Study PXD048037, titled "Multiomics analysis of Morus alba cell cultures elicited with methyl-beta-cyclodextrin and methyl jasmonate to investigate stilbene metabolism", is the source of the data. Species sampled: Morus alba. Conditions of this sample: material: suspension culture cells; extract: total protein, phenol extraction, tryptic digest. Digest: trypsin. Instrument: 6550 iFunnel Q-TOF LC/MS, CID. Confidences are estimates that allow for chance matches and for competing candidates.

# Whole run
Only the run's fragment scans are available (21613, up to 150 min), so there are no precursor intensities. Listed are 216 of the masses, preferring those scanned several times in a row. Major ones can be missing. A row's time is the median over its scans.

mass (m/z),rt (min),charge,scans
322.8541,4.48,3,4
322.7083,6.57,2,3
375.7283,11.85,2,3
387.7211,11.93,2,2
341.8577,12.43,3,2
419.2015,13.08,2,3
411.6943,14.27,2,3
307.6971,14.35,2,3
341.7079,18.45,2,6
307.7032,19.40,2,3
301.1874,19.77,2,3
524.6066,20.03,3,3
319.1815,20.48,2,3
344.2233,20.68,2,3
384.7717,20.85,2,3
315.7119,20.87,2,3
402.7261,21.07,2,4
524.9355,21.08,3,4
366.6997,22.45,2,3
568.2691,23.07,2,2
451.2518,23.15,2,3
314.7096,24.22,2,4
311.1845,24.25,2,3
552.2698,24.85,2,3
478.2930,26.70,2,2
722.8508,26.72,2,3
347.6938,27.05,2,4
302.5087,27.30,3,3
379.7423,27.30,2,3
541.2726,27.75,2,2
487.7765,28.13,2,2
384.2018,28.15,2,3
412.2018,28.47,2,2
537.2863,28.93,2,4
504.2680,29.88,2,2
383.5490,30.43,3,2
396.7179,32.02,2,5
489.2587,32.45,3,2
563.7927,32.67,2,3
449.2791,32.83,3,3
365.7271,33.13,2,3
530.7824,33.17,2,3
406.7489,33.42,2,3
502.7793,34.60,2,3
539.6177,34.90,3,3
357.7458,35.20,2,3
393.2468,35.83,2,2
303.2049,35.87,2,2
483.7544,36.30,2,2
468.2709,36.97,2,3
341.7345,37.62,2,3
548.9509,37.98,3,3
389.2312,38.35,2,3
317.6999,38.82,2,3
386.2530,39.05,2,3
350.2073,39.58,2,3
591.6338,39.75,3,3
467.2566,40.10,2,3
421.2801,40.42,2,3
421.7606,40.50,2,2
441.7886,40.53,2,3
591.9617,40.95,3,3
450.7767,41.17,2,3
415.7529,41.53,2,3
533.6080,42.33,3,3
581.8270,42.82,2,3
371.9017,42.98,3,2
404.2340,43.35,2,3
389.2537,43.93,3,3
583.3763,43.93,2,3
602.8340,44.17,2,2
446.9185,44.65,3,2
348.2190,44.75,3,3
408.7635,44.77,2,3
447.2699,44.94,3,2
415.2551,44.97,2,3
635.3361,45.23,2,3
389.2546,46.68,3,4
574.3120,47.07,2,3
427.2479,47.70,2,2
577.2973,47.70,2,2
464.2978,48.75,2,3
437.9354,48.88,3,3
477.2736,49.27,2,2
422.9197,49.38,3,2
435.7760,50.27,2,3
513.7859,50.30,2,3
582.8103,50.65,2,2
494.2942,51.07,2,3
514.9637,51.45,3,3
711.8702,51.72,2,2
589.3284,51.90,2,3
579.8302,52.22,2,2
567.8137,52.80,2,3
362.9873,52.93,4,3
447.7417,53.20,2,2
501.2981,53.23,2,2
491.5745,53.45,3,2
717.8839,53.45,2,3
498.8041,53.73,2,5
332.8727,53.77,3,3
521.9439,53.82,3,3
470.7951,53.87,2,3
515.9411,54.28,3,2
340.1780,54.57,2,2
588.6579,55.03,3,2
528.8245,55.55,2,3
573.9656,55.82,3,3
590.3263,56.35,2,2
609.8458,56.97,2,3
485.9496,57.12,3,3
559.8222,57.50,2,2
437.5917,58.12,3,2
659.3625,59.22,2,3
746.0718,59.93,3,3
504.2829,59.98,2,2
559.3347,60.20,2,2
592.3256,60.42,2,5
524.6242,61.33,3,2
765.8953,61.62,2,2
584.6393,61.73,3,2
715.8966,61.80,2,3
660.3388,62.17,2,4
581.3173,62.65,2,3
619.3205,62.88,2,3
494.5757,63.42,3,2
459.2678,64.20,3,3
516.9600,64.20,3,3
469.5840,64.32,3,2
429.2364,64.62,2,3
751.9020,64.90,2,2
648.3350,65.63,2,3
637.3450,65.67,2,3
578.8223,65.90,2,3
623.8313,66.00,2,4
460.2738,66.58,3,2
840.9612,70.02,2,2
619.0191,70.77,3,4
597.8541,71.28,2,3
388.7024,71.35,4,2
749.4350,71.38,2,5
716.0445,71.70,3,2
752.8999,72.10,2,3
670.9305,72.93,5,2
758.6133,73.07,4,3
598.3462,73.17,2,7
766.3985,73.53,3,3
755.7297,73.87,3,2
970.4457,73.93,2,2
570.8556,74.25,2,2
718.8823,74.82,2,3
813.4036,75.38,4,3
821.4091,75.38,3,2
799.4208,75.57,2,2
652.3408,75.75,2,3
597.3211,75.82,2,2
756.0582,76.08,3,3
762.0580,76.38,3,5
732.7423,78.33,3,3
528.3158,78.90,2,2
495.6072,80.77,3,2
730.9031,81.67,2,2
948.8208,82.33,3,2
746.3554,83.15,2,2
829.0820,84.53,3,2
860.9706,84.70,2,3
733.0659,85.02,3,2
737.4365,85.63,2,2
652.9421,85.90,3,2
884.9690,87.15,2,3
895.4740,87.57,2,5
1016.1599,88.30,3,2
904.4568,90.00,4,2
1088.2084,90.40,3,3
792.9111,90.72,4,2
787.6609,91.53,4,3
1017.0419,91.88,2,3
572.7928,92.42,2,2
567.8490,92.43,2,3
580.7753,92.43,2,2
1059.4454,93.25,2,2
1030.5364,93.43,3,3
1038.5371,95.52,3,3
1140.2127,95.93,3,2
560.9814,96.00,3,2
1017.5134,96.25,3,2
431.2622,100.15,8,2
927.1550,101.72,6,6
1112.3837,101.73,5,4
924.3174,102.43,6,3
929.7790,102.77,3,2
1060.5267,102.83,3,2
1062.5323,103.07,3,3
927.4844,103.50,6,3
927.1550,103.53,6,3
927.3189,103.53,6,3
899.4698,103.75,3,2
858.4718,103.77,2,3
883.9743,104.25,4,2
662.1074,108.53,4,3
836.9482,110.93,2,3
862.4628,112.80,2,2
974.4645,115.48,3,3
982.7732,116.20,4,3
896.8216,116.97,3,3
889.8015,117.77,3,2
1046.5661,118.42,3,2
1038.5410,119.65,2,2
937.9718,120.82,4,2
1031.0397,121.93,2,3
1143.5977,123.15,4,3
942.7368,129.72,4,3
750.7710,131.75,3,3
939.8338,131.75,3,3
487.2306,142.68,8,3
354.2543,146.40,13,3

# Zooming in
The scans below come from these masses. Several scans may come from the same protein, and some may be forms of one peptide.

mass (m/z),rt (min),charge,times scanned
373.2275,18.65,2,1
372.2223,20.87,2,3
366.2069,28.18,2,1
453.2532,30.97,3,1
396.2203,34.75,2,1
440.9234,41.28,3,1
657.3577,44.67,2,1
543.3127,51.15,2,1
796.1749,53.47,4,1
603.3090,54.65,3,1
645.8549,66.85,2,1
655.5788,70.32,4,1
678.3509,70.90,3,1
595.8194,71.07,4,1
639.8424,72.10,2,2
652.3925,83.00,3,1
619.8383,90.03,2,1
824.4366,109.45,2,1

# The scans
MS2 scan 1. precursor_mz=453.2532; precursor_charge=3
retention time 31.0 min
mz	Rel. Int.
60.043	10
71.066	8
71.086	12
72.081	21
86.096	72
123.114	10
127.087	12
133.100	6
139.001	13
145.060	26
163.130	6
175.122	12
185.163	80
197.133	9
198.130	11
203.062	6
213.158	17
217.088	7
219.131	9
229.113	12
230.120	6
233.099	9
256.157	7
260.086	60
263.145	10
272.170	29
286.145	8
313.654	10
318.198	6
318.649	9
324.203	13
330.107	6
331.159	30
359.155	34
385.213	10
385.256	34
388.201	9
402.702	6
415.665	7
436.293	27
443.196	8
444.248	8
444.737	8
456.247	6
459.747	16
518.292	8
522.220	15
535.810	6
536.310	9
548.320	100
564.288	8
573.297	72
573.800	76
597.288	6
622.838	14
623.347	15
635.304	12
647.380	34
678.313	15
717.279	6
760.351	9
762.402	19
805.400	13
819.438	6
Top candidate: IVVELNGDNTKR
Estimated confidence: fairly high, 90%
Protein: protein disulfide-isomerase (L484_026206, W9R659, Morus notabilis)
Assignments:
  185.163 a2+
  573.800 y10++ 13C
  86.096 immonium L/I
  573.297 y10++
  72.081 immonium V
  213.158 b2+
  622.838 y11++
  175.122 y1+
  564.288 y10-H2O++
  456.247 internal VELN
  402.702 y7++

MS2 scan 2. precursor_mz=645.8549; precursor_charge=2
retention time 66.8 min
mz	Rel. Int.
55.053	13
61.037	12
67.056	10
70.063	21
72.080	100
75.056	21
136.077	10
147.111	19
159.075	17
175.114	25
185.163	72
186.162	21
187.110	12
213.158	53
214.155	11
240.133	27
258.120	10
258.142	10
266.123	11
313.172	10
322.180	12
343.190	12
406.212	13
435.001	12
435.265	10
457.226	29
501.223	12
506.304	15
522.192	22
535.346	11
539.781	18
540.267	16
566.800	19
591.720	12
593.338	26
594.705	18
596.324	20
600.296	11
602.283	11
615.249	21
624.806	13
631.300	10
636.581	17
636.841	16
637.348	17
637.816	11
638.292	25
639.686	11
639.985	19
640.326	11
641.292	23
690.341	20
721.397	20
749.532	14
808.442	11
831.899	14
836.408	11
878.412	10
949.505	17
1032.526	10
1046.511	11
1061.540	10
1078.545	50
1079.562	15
Top candidate: VIEDLQSALFR
Estimated confidence: high, 99%
Protein: Uncharacterized protein (L484_001366, W9SDG9, Morus notabilis)
Assignments:
  72.080 immonium V
  185.163 a2+
  213.158 b2+
  1078.545 y9+
  457.226 b4+
  593.338 y5+
  175.114 y1+
  721.397 y6+
  596.324 y10++
  539.781 y9++
  637.348 precursor-NH3++
  949.505 y8+
  636.841 precursor-H2O++
  506.304 y4+
  322.180 y2+
  435.265 y3+

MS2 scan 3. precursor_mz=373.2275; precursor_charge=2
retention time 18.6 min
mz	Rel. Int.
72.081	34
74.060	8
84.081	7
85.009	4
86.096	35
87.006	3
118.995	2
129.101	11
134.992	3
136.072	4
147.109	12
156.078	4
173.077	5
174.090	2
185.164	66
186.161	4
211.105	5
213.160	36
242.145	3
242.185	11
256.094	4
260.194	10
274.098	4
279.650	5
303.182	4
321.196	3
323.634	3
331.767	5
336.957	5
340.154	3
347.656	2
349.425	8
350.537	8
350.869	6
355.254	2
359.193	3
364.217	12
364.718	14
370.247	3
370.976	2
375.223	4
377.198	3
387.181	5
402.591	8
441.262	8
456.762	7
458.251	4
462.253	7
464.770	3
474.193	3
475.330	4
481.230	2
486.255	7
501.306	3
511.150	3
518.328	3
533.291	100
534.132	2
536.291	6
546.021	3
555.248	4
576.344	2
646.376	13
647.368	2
Top candidate: VIASDIK
Estimated confidence: fairly high, 95%
Protein: Actin-related protein 4 (L484_003016, W9R529, Morus notabilis)
Assignments:
  533.291 y5+
  185.164 a2+
  213.160 b2+
  86.096 immonium L/I
  72.081 immonium V
  646.376 y6+
  364.217 precursor-H2O++
  242.185 y2-H2O+
  129.101 y1-H2O+
  260.194 y2+
  462.253 y4+
  486.255 b5+
  84.081 immonium K-NH3
  375.223 y3+

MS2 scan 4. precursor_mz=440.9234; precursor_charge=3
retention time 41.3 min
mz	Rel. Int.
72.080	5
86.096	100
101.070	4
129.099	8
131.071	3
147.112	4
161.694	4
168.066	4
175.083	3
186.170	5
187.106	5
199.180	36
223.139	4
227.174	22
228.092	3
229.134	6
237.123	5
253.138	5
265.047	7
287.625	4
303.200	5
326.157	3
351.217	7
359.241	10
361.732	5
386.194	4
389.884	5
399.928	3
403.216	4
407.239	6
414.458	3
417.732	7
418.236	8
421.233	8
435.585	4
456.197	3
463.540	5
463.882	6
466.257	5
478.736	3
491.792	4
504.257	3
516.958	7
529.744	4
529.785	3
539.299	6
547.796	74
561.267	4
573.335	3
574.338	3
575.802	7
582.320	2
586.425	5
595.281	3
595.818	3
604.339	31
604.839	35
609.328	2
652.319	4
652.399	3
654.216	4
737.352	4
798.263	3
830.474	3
Top candidate: ILYTEKDVLAR
Estimated confidence: high, 99%
Protein: Ureidoglycolate hydrolase (L484_016363, W9QEA9, Morus notabilis)
Assignments:
  86.096 immonium L/I
  547.796 y9++
  199.180 a2+
  604.839 y10++ 13C
  604.339 y10++
  227.174 b2+
  359.241 y3+
  351.217 y6++
  229.134 y2-NH3+
  72.080 immonium V
  466.257 y8++
  529.785 b9-NH3++
  830.474 y7+
  595.818 y10-NH3++
  573.335 y5+

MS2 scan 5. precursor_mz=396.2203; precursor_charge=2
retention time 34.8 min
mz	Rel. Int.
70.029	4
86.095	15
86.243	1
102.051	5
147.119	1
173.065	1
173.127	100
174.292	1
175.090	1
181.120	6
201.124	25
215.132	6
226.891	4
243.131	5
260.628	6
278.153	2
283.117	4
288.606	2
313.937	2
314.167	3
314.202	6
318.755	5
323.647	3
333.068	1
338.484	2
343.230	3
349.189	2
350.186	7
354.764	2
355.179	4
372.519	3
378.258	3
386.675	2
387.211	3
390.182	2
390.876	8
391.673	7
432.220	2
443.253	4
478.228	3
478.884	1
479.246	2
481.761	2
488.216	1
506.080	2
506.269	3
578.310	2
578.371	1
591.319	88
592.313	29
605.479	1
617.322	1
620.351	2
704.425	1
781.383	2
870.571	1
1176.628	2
Top candidate: SIIEAMK
Estimated confidence: medium, 75%
Next best: none of these (very low, 25%)
Protein: Ureidoglycolate hydrolase (L484_016363, W9QEA9, Morus notabilis), if the peptide is right
Assignments:
  173.127 a2+
  591.319 y5+
  201.124 b2+
  86.095 immonium L/I
  314.202 b3+
  243.131 internal IE
  443.253 b4+
  387.211 precursor-H2O++
  478.228 y4+
  349.189 y3+
  278.153 y2+

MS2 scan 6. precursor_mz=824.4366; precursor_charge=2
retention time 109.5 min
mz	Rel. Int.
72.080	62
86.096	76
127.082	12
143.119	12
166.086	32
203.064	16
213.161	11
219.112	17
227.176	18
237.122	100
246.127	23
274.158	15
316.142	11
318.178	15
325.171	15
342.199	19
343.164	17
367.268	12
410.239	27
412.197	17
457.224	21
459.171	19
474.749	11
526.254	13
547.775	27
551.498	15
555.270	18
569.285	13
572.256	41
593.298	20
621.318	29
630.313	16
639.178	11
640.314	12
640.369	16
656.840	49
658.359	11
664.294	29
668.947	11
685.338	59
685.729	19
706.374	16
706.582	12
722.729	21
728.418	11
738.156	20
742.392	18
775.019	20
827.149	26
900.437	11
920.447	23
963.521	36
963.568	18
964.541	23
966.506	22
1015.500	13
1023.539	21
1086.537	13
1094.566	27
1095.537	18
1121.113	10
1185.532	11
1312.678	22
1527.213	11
Top candidate: no peptide assigned

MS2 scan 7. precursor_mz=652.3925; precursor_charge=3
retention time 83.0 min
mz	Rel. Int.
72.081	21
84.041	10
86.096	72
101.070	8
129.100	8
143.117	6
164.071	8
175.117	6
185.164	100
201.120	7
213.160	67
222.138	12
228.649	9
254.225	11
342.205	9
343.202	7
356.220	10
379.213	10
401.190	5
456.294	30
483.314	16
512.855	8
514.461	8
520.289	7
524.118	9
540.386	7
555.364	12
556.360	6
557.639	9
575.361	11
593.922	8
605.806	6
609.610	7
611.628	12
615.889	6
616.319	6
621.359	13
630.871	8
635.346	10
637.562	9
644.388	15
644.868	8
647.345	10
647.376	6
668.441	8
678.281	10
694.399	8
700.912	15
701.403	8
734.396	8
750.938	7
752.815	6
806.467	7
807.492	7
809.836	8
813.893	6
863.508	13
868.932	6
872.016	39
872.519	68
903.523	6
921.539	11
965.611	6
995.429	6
Top candidate: LVELLTHPSPTVLVPALR
Estimated confidence: high, 99%
Protein: Importin subunit alpha (L484_005600, W9R2W6, Morus notabilis)
Assignments:
  185.164 a2+
  86.096 immonium L/I
  872.519 y16++ 13C
  213.160 b2+
  872.016 y16++
  456.294 y4+
  72.081 immonium V
  483.314 y9++
  700.912 b13++
  863.508 y16-NH3++
  555.364 y5+
  575.361 y11++
  921.539 y17++
  356.220 internal ELL
  228.649 y4++
  342.205 b3+
  668.441 y6+
  694.399 y13++
  750.938 y14++
  806.467 b7+
  807.492 y15++
  175.117 y1+
  903.523 b8+
  965.611 y9+

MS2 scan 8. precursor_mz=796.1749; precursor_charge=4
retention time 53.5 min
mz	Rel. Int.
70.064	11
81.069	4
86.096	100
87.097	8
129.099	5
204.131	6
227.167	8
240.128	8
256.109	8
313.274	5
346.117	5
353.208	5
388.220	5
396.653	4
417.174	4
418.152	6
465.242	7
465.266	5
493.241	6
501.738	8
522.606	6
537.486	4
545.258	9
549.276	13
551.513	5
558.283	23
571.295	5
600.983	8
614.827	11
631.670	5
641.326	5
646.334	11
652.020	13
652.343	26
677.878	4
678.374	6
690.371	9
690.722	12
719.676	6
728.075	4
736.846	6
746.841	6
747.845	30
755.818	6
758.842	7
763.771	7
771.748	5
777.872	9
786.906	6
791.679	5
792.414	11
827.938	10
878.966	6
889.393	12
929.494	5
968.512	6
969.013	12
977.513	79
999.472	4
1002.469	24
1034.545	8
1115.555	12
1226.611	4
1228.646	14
Top candidate: SAEEKTEGGILLPTTAQTKPQGGEVVAVGEGK
Estimated confidence: fairly high, 90%
Protein: 20 kDa chaperonin, chloroplastic (L484_004086, W9R4V1, Morus notabilis)
Assignments:
  86.096 immonium L/I
  977.513 y20++
  1002.469 b10+
  558.283 b11++
  1228.646 b12+
  549.276 b11-H2O++
  652.020 y20+++
  1115.555 b11+
  889.393 b9+
  969.013 y20-NH3++
  792.414 y16++
  614.827 b12++
  70.064 immonium P
  827.938 y17++
  545.258 b5+
  501.738 b10++
  678.374 y14++ 13C
  204.131 y2+
  968.512 y20-H2O++
  791.679 precursor-H2O++++
  677.878 y14++

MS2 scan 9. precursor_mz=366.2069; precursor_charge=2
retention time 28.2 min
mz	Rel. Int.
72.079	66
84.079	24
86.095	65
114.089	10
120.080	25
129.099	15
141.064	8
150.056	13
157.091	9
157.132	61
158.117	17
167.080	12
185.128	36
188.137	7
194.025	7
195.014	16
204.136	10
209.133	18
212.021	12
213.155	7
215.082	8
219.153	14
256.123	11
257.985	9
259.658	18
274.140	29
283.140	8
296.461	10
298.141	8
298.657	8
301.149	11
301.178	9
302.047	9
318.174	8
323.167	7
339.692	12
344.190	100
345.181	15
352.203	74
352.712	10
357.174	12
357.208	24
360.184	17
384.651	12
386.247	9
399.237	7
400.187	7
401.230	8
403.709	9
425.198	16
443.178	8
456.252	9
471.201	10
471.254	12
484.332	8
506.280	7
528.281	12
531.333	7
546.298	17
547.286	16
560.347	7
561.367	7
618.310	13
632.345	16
Top candidate: no reliable match

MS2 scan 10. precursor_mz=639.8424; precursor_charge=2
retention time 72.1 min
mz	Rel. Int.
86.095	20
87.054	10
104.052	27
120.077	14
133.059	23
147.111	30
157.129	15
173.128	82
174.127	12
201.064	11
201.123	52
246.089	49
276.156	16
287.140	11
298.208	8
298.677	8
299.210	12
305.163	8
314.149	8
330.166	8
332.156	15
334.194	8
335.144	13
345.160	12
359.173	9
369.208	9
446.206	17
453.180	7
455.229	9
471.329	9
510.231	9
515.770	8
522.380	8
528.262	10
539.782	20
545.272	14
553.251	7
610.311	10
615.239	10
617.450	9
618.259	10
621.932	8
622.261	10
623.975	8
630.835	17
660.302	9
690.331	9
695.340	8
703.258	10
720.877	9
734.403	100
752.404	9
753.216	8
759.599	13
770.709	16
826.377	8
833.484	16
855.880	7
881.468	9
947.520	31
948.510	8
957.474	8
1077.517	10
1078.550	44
Top candidate: SLMNVPFTLEK
Estimated confidence: high, 99%
Protein: Phosphoserine aminotransferase (L484_026578, W9SMR2, Morus notabilis)
Assignments:
  734.403 y6+
  173.128 a2+
  201.123 b2+
  246.089 internal MN
  1078.550 y9+
  947.520 y8+
  147.111 y1+
  104.052 immonium M
  86.095 immonium L/I
  539.782 y9++
  630.835 precursor-H2O++
  446.206 b4+
  833.484 y7+
  276.156 y2+
  545.272 b5+
  345.160 internal MNV
  87.054 immonium N
  359.173 internal LMN
  314.149 b3-H2O+

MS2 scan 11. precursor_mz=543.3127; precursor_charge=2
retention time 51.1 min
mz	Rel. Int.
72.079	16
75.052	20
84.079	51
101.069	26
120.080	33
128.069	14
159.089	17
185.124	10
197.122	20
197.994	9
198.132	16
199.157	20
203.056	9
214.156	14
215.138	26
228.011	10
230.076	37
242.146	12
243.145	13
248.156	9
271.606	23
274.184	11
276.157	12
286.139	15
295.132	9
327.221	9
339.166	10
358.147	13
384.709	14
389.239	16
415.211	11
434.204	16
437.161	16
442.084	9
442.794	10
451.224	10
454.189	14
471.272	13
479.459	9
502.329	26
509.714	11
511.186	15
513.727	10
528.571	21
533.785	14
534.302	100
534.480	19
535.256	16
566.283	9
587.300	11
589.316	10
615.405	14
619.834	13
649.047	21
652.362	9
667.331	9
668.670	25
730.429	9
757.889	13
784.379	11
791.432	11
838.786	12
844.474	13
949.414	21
Top candidate: QLNDLLIEK
Estimated confidence: high, 99%
Protein: Glutamate decarboxylase (L484_007798, W9REF8, Morus notabilis)
Assignments:
  534.302 precursor-H2O++
  84.079 immonium K-NH3
  502.329 y4+
  389.239 y3+
  214.156 a2+
  454.189 b4-NH3+
  615.405 y5+
  844.474 y7+
  242.146 b2+
  276.157 y2+
  339.166 b3-NH3+
  730.429 y6+
  566.283 b5-H2O+

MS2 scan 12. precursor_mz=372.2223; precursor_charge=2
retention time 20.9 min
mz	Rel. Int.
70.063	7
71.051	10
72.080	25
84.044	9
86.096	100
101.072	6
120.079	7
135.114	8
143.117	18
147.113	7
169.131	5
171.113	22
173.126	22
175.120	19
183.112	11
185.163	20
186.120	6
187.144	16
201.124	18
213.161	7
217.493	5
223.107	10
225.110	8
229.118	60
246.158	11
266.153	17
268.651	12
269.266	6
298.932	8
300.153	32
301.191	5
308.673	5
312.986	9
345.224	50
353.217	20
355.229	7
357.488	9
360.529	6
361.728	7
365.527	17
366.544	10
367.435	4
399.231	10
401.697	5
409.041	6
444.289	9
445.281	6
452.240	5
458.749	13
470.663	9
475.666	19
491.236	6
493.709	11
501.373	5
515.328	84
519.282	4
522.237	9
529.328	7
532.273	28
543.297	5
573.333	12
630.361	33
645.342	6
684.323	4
Top candidate: LDAVVAR
Estimated confidence: fairly high, 90%
Protein: Charged multivesicular body protein 1 (L484_008124, W9R194, Morus notabilis)
Assignments:
  86.096 immonium L/I
  515.328 y5+
  229.118 b2+
  345.224 y3+
  630.361 y6+
  300.153 b3+
  72.080 immonium V
  171.113 internal AV
  175.120 y1+
  201.124 a2+
  143.117 internal AV-CO
  246.158 y2+
  399.231 b4+
  444.289 y4+

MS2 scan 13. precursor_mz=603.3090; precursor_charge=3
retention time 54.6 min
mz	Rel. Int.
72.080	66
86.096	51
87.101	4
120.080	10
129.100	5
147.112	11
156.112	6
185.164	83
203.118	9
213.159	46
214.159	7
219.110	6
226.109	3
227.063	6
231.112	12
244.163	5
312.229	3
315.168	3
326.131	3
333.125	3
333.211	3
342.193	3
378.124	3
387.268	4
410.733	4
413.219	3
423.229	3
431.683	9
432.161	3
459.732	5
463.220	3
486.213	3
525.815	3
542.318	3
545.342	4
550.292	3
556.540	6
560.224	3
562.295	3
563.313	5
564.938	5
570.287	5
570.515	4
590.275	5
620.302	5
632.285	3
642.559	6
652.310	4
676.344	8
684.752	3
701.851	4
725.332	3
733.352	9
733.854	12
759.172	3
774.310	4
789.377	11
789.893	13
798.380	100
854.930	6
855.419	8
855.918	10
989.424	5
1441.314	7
Top candidate: VIEDLDSDRDGFISVK
Estimated confidence: fairly high, 90%
Protein: Putative calcium-binding protein CML27 (L484_017382, W9R519, Morus notabilis)
Assignments:
  798.380 y14++
  185.164 a2+
  72.080 immonium V
  86.096 immonium L/I
  213.159 b2+
  733.854 y13++
  789.377 y14-H2O++
  147.112 y1+
  120.080 immonium F
  676.344 y12++
  854.930 y15++
  562.295 y10++
  333.211 y3+
  725.332 y13-NH3++

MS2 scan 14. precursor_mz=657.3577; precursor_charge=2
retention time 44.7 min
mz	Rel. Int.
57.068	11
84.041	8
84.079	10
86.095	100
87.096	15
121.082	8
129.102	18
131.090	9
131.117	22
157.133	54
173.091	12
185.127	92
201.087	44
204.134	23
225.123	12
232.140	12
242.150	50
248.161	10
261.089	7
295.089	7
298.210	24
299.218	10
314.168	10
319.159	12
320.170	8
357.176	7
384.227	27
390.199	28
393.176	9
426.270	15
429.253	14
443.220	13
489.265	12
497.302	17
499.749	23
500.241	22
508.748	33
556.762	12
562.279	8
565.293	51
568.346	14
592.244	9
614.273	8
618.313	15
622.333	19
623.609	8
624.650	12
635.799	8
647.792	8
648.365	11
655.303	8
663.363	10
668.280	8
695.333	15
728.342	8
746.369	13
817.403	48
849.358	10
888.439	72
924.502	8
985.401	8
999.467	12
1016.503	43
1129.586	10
Top candidate: AIIQAAQEVADGK
Estimated confidence: high, 99%
Protein: fumarate hydratase (L484_007482, W9RTY2, Morus notabilis)
Assignments:
  86.095 immonium L/I
  185.127 b2+
  888.439 y9+
  157.133 a2+
  565.293 y11++
  242.150 internal IQ
  817.403 y8+
  1016.503 y10+
  508.748 y10++
  390.199 y4+
  298.210 b3+
  499.749 y10-H2O++
  204.134 y2+
  500.241 y10-NH3++
  129.102 y1-H2O+
  497.302 b5+
  618.313 y6+
  426.270 b4+
  568.346 b6+
  746.369 y7+
  999.467 y10-NH3+
  489.265 y5+
  319.159 y3+
  1129.586 y11+
  84.079 immonium K-NH3
  924.502 b9+
  357.176 internal QEV

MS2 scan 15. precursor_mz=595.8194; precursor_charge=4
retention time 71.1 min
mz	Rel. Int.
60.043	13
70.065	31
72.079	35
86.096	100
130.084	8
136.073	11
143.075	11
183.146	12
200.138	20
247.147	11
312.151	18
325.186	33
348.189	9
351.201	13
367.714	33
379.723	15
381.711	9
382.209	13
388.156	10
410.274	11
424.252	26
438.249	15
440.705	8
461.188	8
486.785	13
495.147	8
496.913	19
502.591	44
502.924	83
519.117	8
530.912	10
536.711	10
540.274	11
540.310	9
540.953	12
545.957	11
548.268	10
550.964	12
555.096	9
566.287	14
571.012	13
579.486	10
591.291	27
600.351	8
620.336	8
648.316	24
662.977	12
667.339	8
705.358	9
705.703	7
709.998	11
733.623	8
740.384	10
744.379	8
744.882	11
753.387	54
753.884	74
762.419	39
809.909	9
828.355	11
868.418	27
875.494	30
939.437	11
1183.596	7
Top candidate: LSLHDPVLPLNIEAPSHDDAVK
Estimated confidence: fairly high, 90%
Protein: phosphoglucomutase (alpha-D-glucose-1,6-bisphosphate-dependent) (L484_001565, W9SPR1, Morus notabilis)
Assignments:
  86.096 immonium L/I
  753.884 y14++ 13C
  753.387 y14++
  502.591 y14+++
  762.419 b7+
  72.079 immonium V
  325.186 internal PLN
  70.065 immonium P
  875.494 b8+
  591.291 y11++
  868.418 y8+
  648.316 y12++
  438.249 b8++
  566.287 b5+
  486.785 b9++
  939.437 y9+
  744.882 y14-NH3++
  381.711 b7++
  744.379 y14-H2O++
  600.351 b11++

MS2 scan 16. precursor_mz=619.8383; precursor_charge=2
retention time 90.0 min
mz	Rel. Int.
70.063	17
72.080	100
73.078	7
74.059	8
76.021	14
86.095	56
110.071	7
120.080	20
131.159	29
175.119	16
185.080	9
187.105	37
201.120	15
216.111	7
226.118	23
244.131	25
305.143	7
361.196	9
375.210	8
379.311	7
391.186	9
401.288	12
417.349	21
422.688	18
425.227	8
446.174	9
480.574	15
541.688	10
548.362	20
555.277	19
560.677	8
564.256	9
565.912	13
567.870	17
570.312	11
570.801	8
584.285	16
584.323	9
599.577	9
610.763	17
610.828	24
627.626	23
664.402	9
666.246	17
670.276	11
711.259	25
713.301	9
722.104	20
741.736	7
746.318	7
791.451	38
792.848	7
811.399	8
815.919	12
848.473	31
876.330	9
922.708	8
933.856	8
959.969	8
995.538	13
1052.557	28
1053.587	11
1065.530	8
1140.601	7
Top candidate: VSGFGGWFLLR
Estimated confidence: high, 99%
Protein: phosphoglucomutase (alpha-D-glucose-1,6-bisphosphate-dependent) (L484_001565, W9SPR1, Morus notabilis)
Assignments:
  72.080 immonium V
  86.095 immonium L/I
  791.451 y6+
  187.105 b2+
  848.473 y7+
  1052.557 y9+
  244.131 b3+
  610.828 precursor-H2O++
  226.118 b3-H2O+
  548.362 y4+
  120.080 immonium F
  175.119 y1+
  995.538 y8+
  401.288 y3+
  570.312 y10++

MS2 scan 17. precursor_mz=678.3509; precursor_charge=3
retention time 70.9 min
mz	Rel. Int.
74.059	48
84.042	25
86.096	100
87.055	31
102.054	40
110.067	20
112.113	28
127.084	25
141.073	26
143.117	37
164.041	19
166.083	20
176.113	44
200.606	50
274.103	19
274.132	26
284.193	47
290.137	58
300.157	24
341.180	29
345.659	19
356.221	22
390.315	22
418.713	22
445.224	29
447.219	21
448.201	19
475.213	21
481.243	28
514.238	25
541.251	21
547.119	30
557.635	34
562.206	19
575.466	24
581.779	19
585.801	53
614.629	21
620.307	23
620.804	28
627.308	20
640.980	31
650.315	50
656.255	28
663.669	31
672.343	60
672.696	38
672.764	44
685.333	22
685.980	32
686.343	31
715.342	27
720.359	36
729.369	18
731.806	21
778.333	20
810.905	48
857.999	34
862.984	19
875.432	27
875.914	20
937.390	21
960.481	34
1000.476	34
Top candidate: IGLEYSLSGLTGNTLDSHR
Estimated confidence: fairly high, 90%
Protein: Uncharacterized protein ywbO (L484_018167, W9R9J5, Morus notabilis)
Assignments:
  86.096 immonium L/I
  672.343 precursor-H2O+++
  585.801 y11++
  74.059 immonium T
  810.905 y15++
  284.193 b3+
  102.054 immonium E
  143.117 a2+
  720.359 y14-H2O++
  960.481 y18++
  1000.476 y9+
  87.055 immonium N
  620.804 y12-NH3++
  875.432 y16++
  514.238 y4+
  300.157 internal GLE
  620.307 y12-H2O++
  729.369 y14++

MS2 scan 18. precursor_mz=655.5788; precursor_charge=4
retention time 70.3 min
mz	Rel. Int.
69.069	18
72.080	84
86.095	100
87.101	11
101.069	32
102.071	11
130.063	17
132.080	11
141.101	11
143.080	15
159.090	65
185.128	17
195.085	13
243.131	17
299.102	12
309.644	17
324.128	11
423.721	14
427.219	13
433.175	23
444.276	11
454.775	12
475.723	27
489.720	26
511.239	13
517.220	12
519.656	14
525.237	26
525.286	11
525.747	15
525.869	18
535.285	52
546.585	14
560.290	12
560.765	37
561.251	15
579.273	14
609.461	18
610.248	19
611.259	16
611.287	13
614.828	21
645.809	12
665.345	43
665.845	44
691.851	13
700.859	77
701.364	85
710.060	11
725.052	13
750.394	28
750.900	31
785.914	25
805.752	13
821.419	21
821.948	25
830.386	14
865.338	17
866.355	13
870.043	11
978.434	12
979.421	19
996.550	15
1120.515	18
Top candidate: WEGHEPELAAVATGSHIDAIPFSGK
Estimated confidence: fairly high, 90%
Protein: Ureidoglycolate hydrolase (L484_016363, W9QEA9, Morus notabilis)
Assignments:
  86.095 immonium L/I
  701.364 y14++ 13C
  72.080 immonium V
  700.859 y14++
  159.090 immonium W
  535.285 y5+
  665.845 y13++ 13C
  665.345 y13++
  560.765 b10++
  750.900 y15++ 13C
  750.394 y15++
  525.237 b9++
  489.720 b8++
  785.914 y16++
  433.175 b7++
  614.828 y12++
  821.419 y17++
  1120.515 b10+
  185.128 internal LA
  865.338 b7+
  143.080 internal AA
  691.851 y14-H2O++
  195.085 internal GH
  978.434 b8+
  645.809 b12++
  324.128 internal EGH

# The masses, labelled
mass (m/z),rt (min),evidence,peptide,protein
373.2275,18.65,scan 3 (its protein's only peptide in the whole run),VIASDIK,Actin-related protein 4 (W9R529) (rests on one peptide)
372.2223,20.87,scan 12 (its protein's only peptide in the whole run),LDAVVAR,Charged multivesicular body protein 1 (W9R194) (rests on one peptide)
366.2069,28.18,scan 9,unassigned,-
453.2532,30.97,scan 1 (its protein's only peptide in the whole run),IVVELNGDNTKR,protein disulfide-isomerase (W9R659) (rests on one peptide)
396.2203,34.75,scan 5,SIIEAMK (uncertain),"Ureidoglycolate hydrolase (W9QEA9), if the peptide is right"
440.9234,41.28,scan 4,ILYTEKDVLAR,Ureidoglycolate hydrolase (W9QEA9)
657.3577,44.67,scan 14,AIIQAAQEVADGK,fumarate hydratase (W9RTY2)
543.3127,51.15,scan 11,QLNDLLIEK,Glutamate decarboxylase (W9REF8)
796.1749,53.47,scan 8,SAEEKTEGGILLPTTAQTKPQGGEVVAVGEGK,"20 kDa chaperonin, chloroplastic (W9R4V1)"
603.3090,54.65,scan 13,VIEDLDSDRDGFISVK,Putative calcium-binding protein CML27 (W9R519)
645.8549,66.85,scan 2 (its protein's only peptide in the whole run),VIEDLQSALFR,Uncharacterized protein (W9SDG9) (rests on one peptide)
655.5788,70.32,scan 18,WEGHEPELAAVATGSHIDAIPFSGK,Ureidoglycolate hydrolase (W9QEA9)
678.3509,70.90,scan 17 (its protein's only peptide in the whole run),IGLEYSLSGLTGNTLDSHR,Uncharacterized protein ywbO (W9R9J5) (rests on one peptide)
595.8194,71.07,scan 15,LSLHDPVLPLNIEAPSHDDAVK,"phosphoglucomutase (alpha-D-glucose-1,6-bisphosphate-dependent) (W9SPR1)"
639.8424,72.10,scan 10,SLMNVPFTLEK,Phosphoserine aminotransferase (W9SMR2)
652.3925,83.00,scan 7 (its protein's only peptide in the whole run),LVELLTHPSPTVLVPALR,Importin subunit alpha (W9R2W6) (rests on one peptide)
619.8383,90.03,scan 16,VSGFGGWFLLR,"phosphoglucomutase (alpha-D-glucose-1,6-bisphosphate-dependent) (W9SPR1)"
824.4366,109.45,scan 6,unassigned,-

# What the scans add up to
- Scans 4 and 18: 2 peptides of Ureidoglycolate hydrolase (L484_016363, W9QEA9, Morus notabilis). These scans cover residues 84-94 and 120-144 of its 471 residues. Scan 5 may belong here too.
- Scans 15 and 16: 2 peptides of phosphoglucomutase (alpha-D-glucose-1,6-bisphosphate-dependent) (L484_001565, W9SPR1, Morus notabilis). These scans cover residues 557-589 of its 616 residues.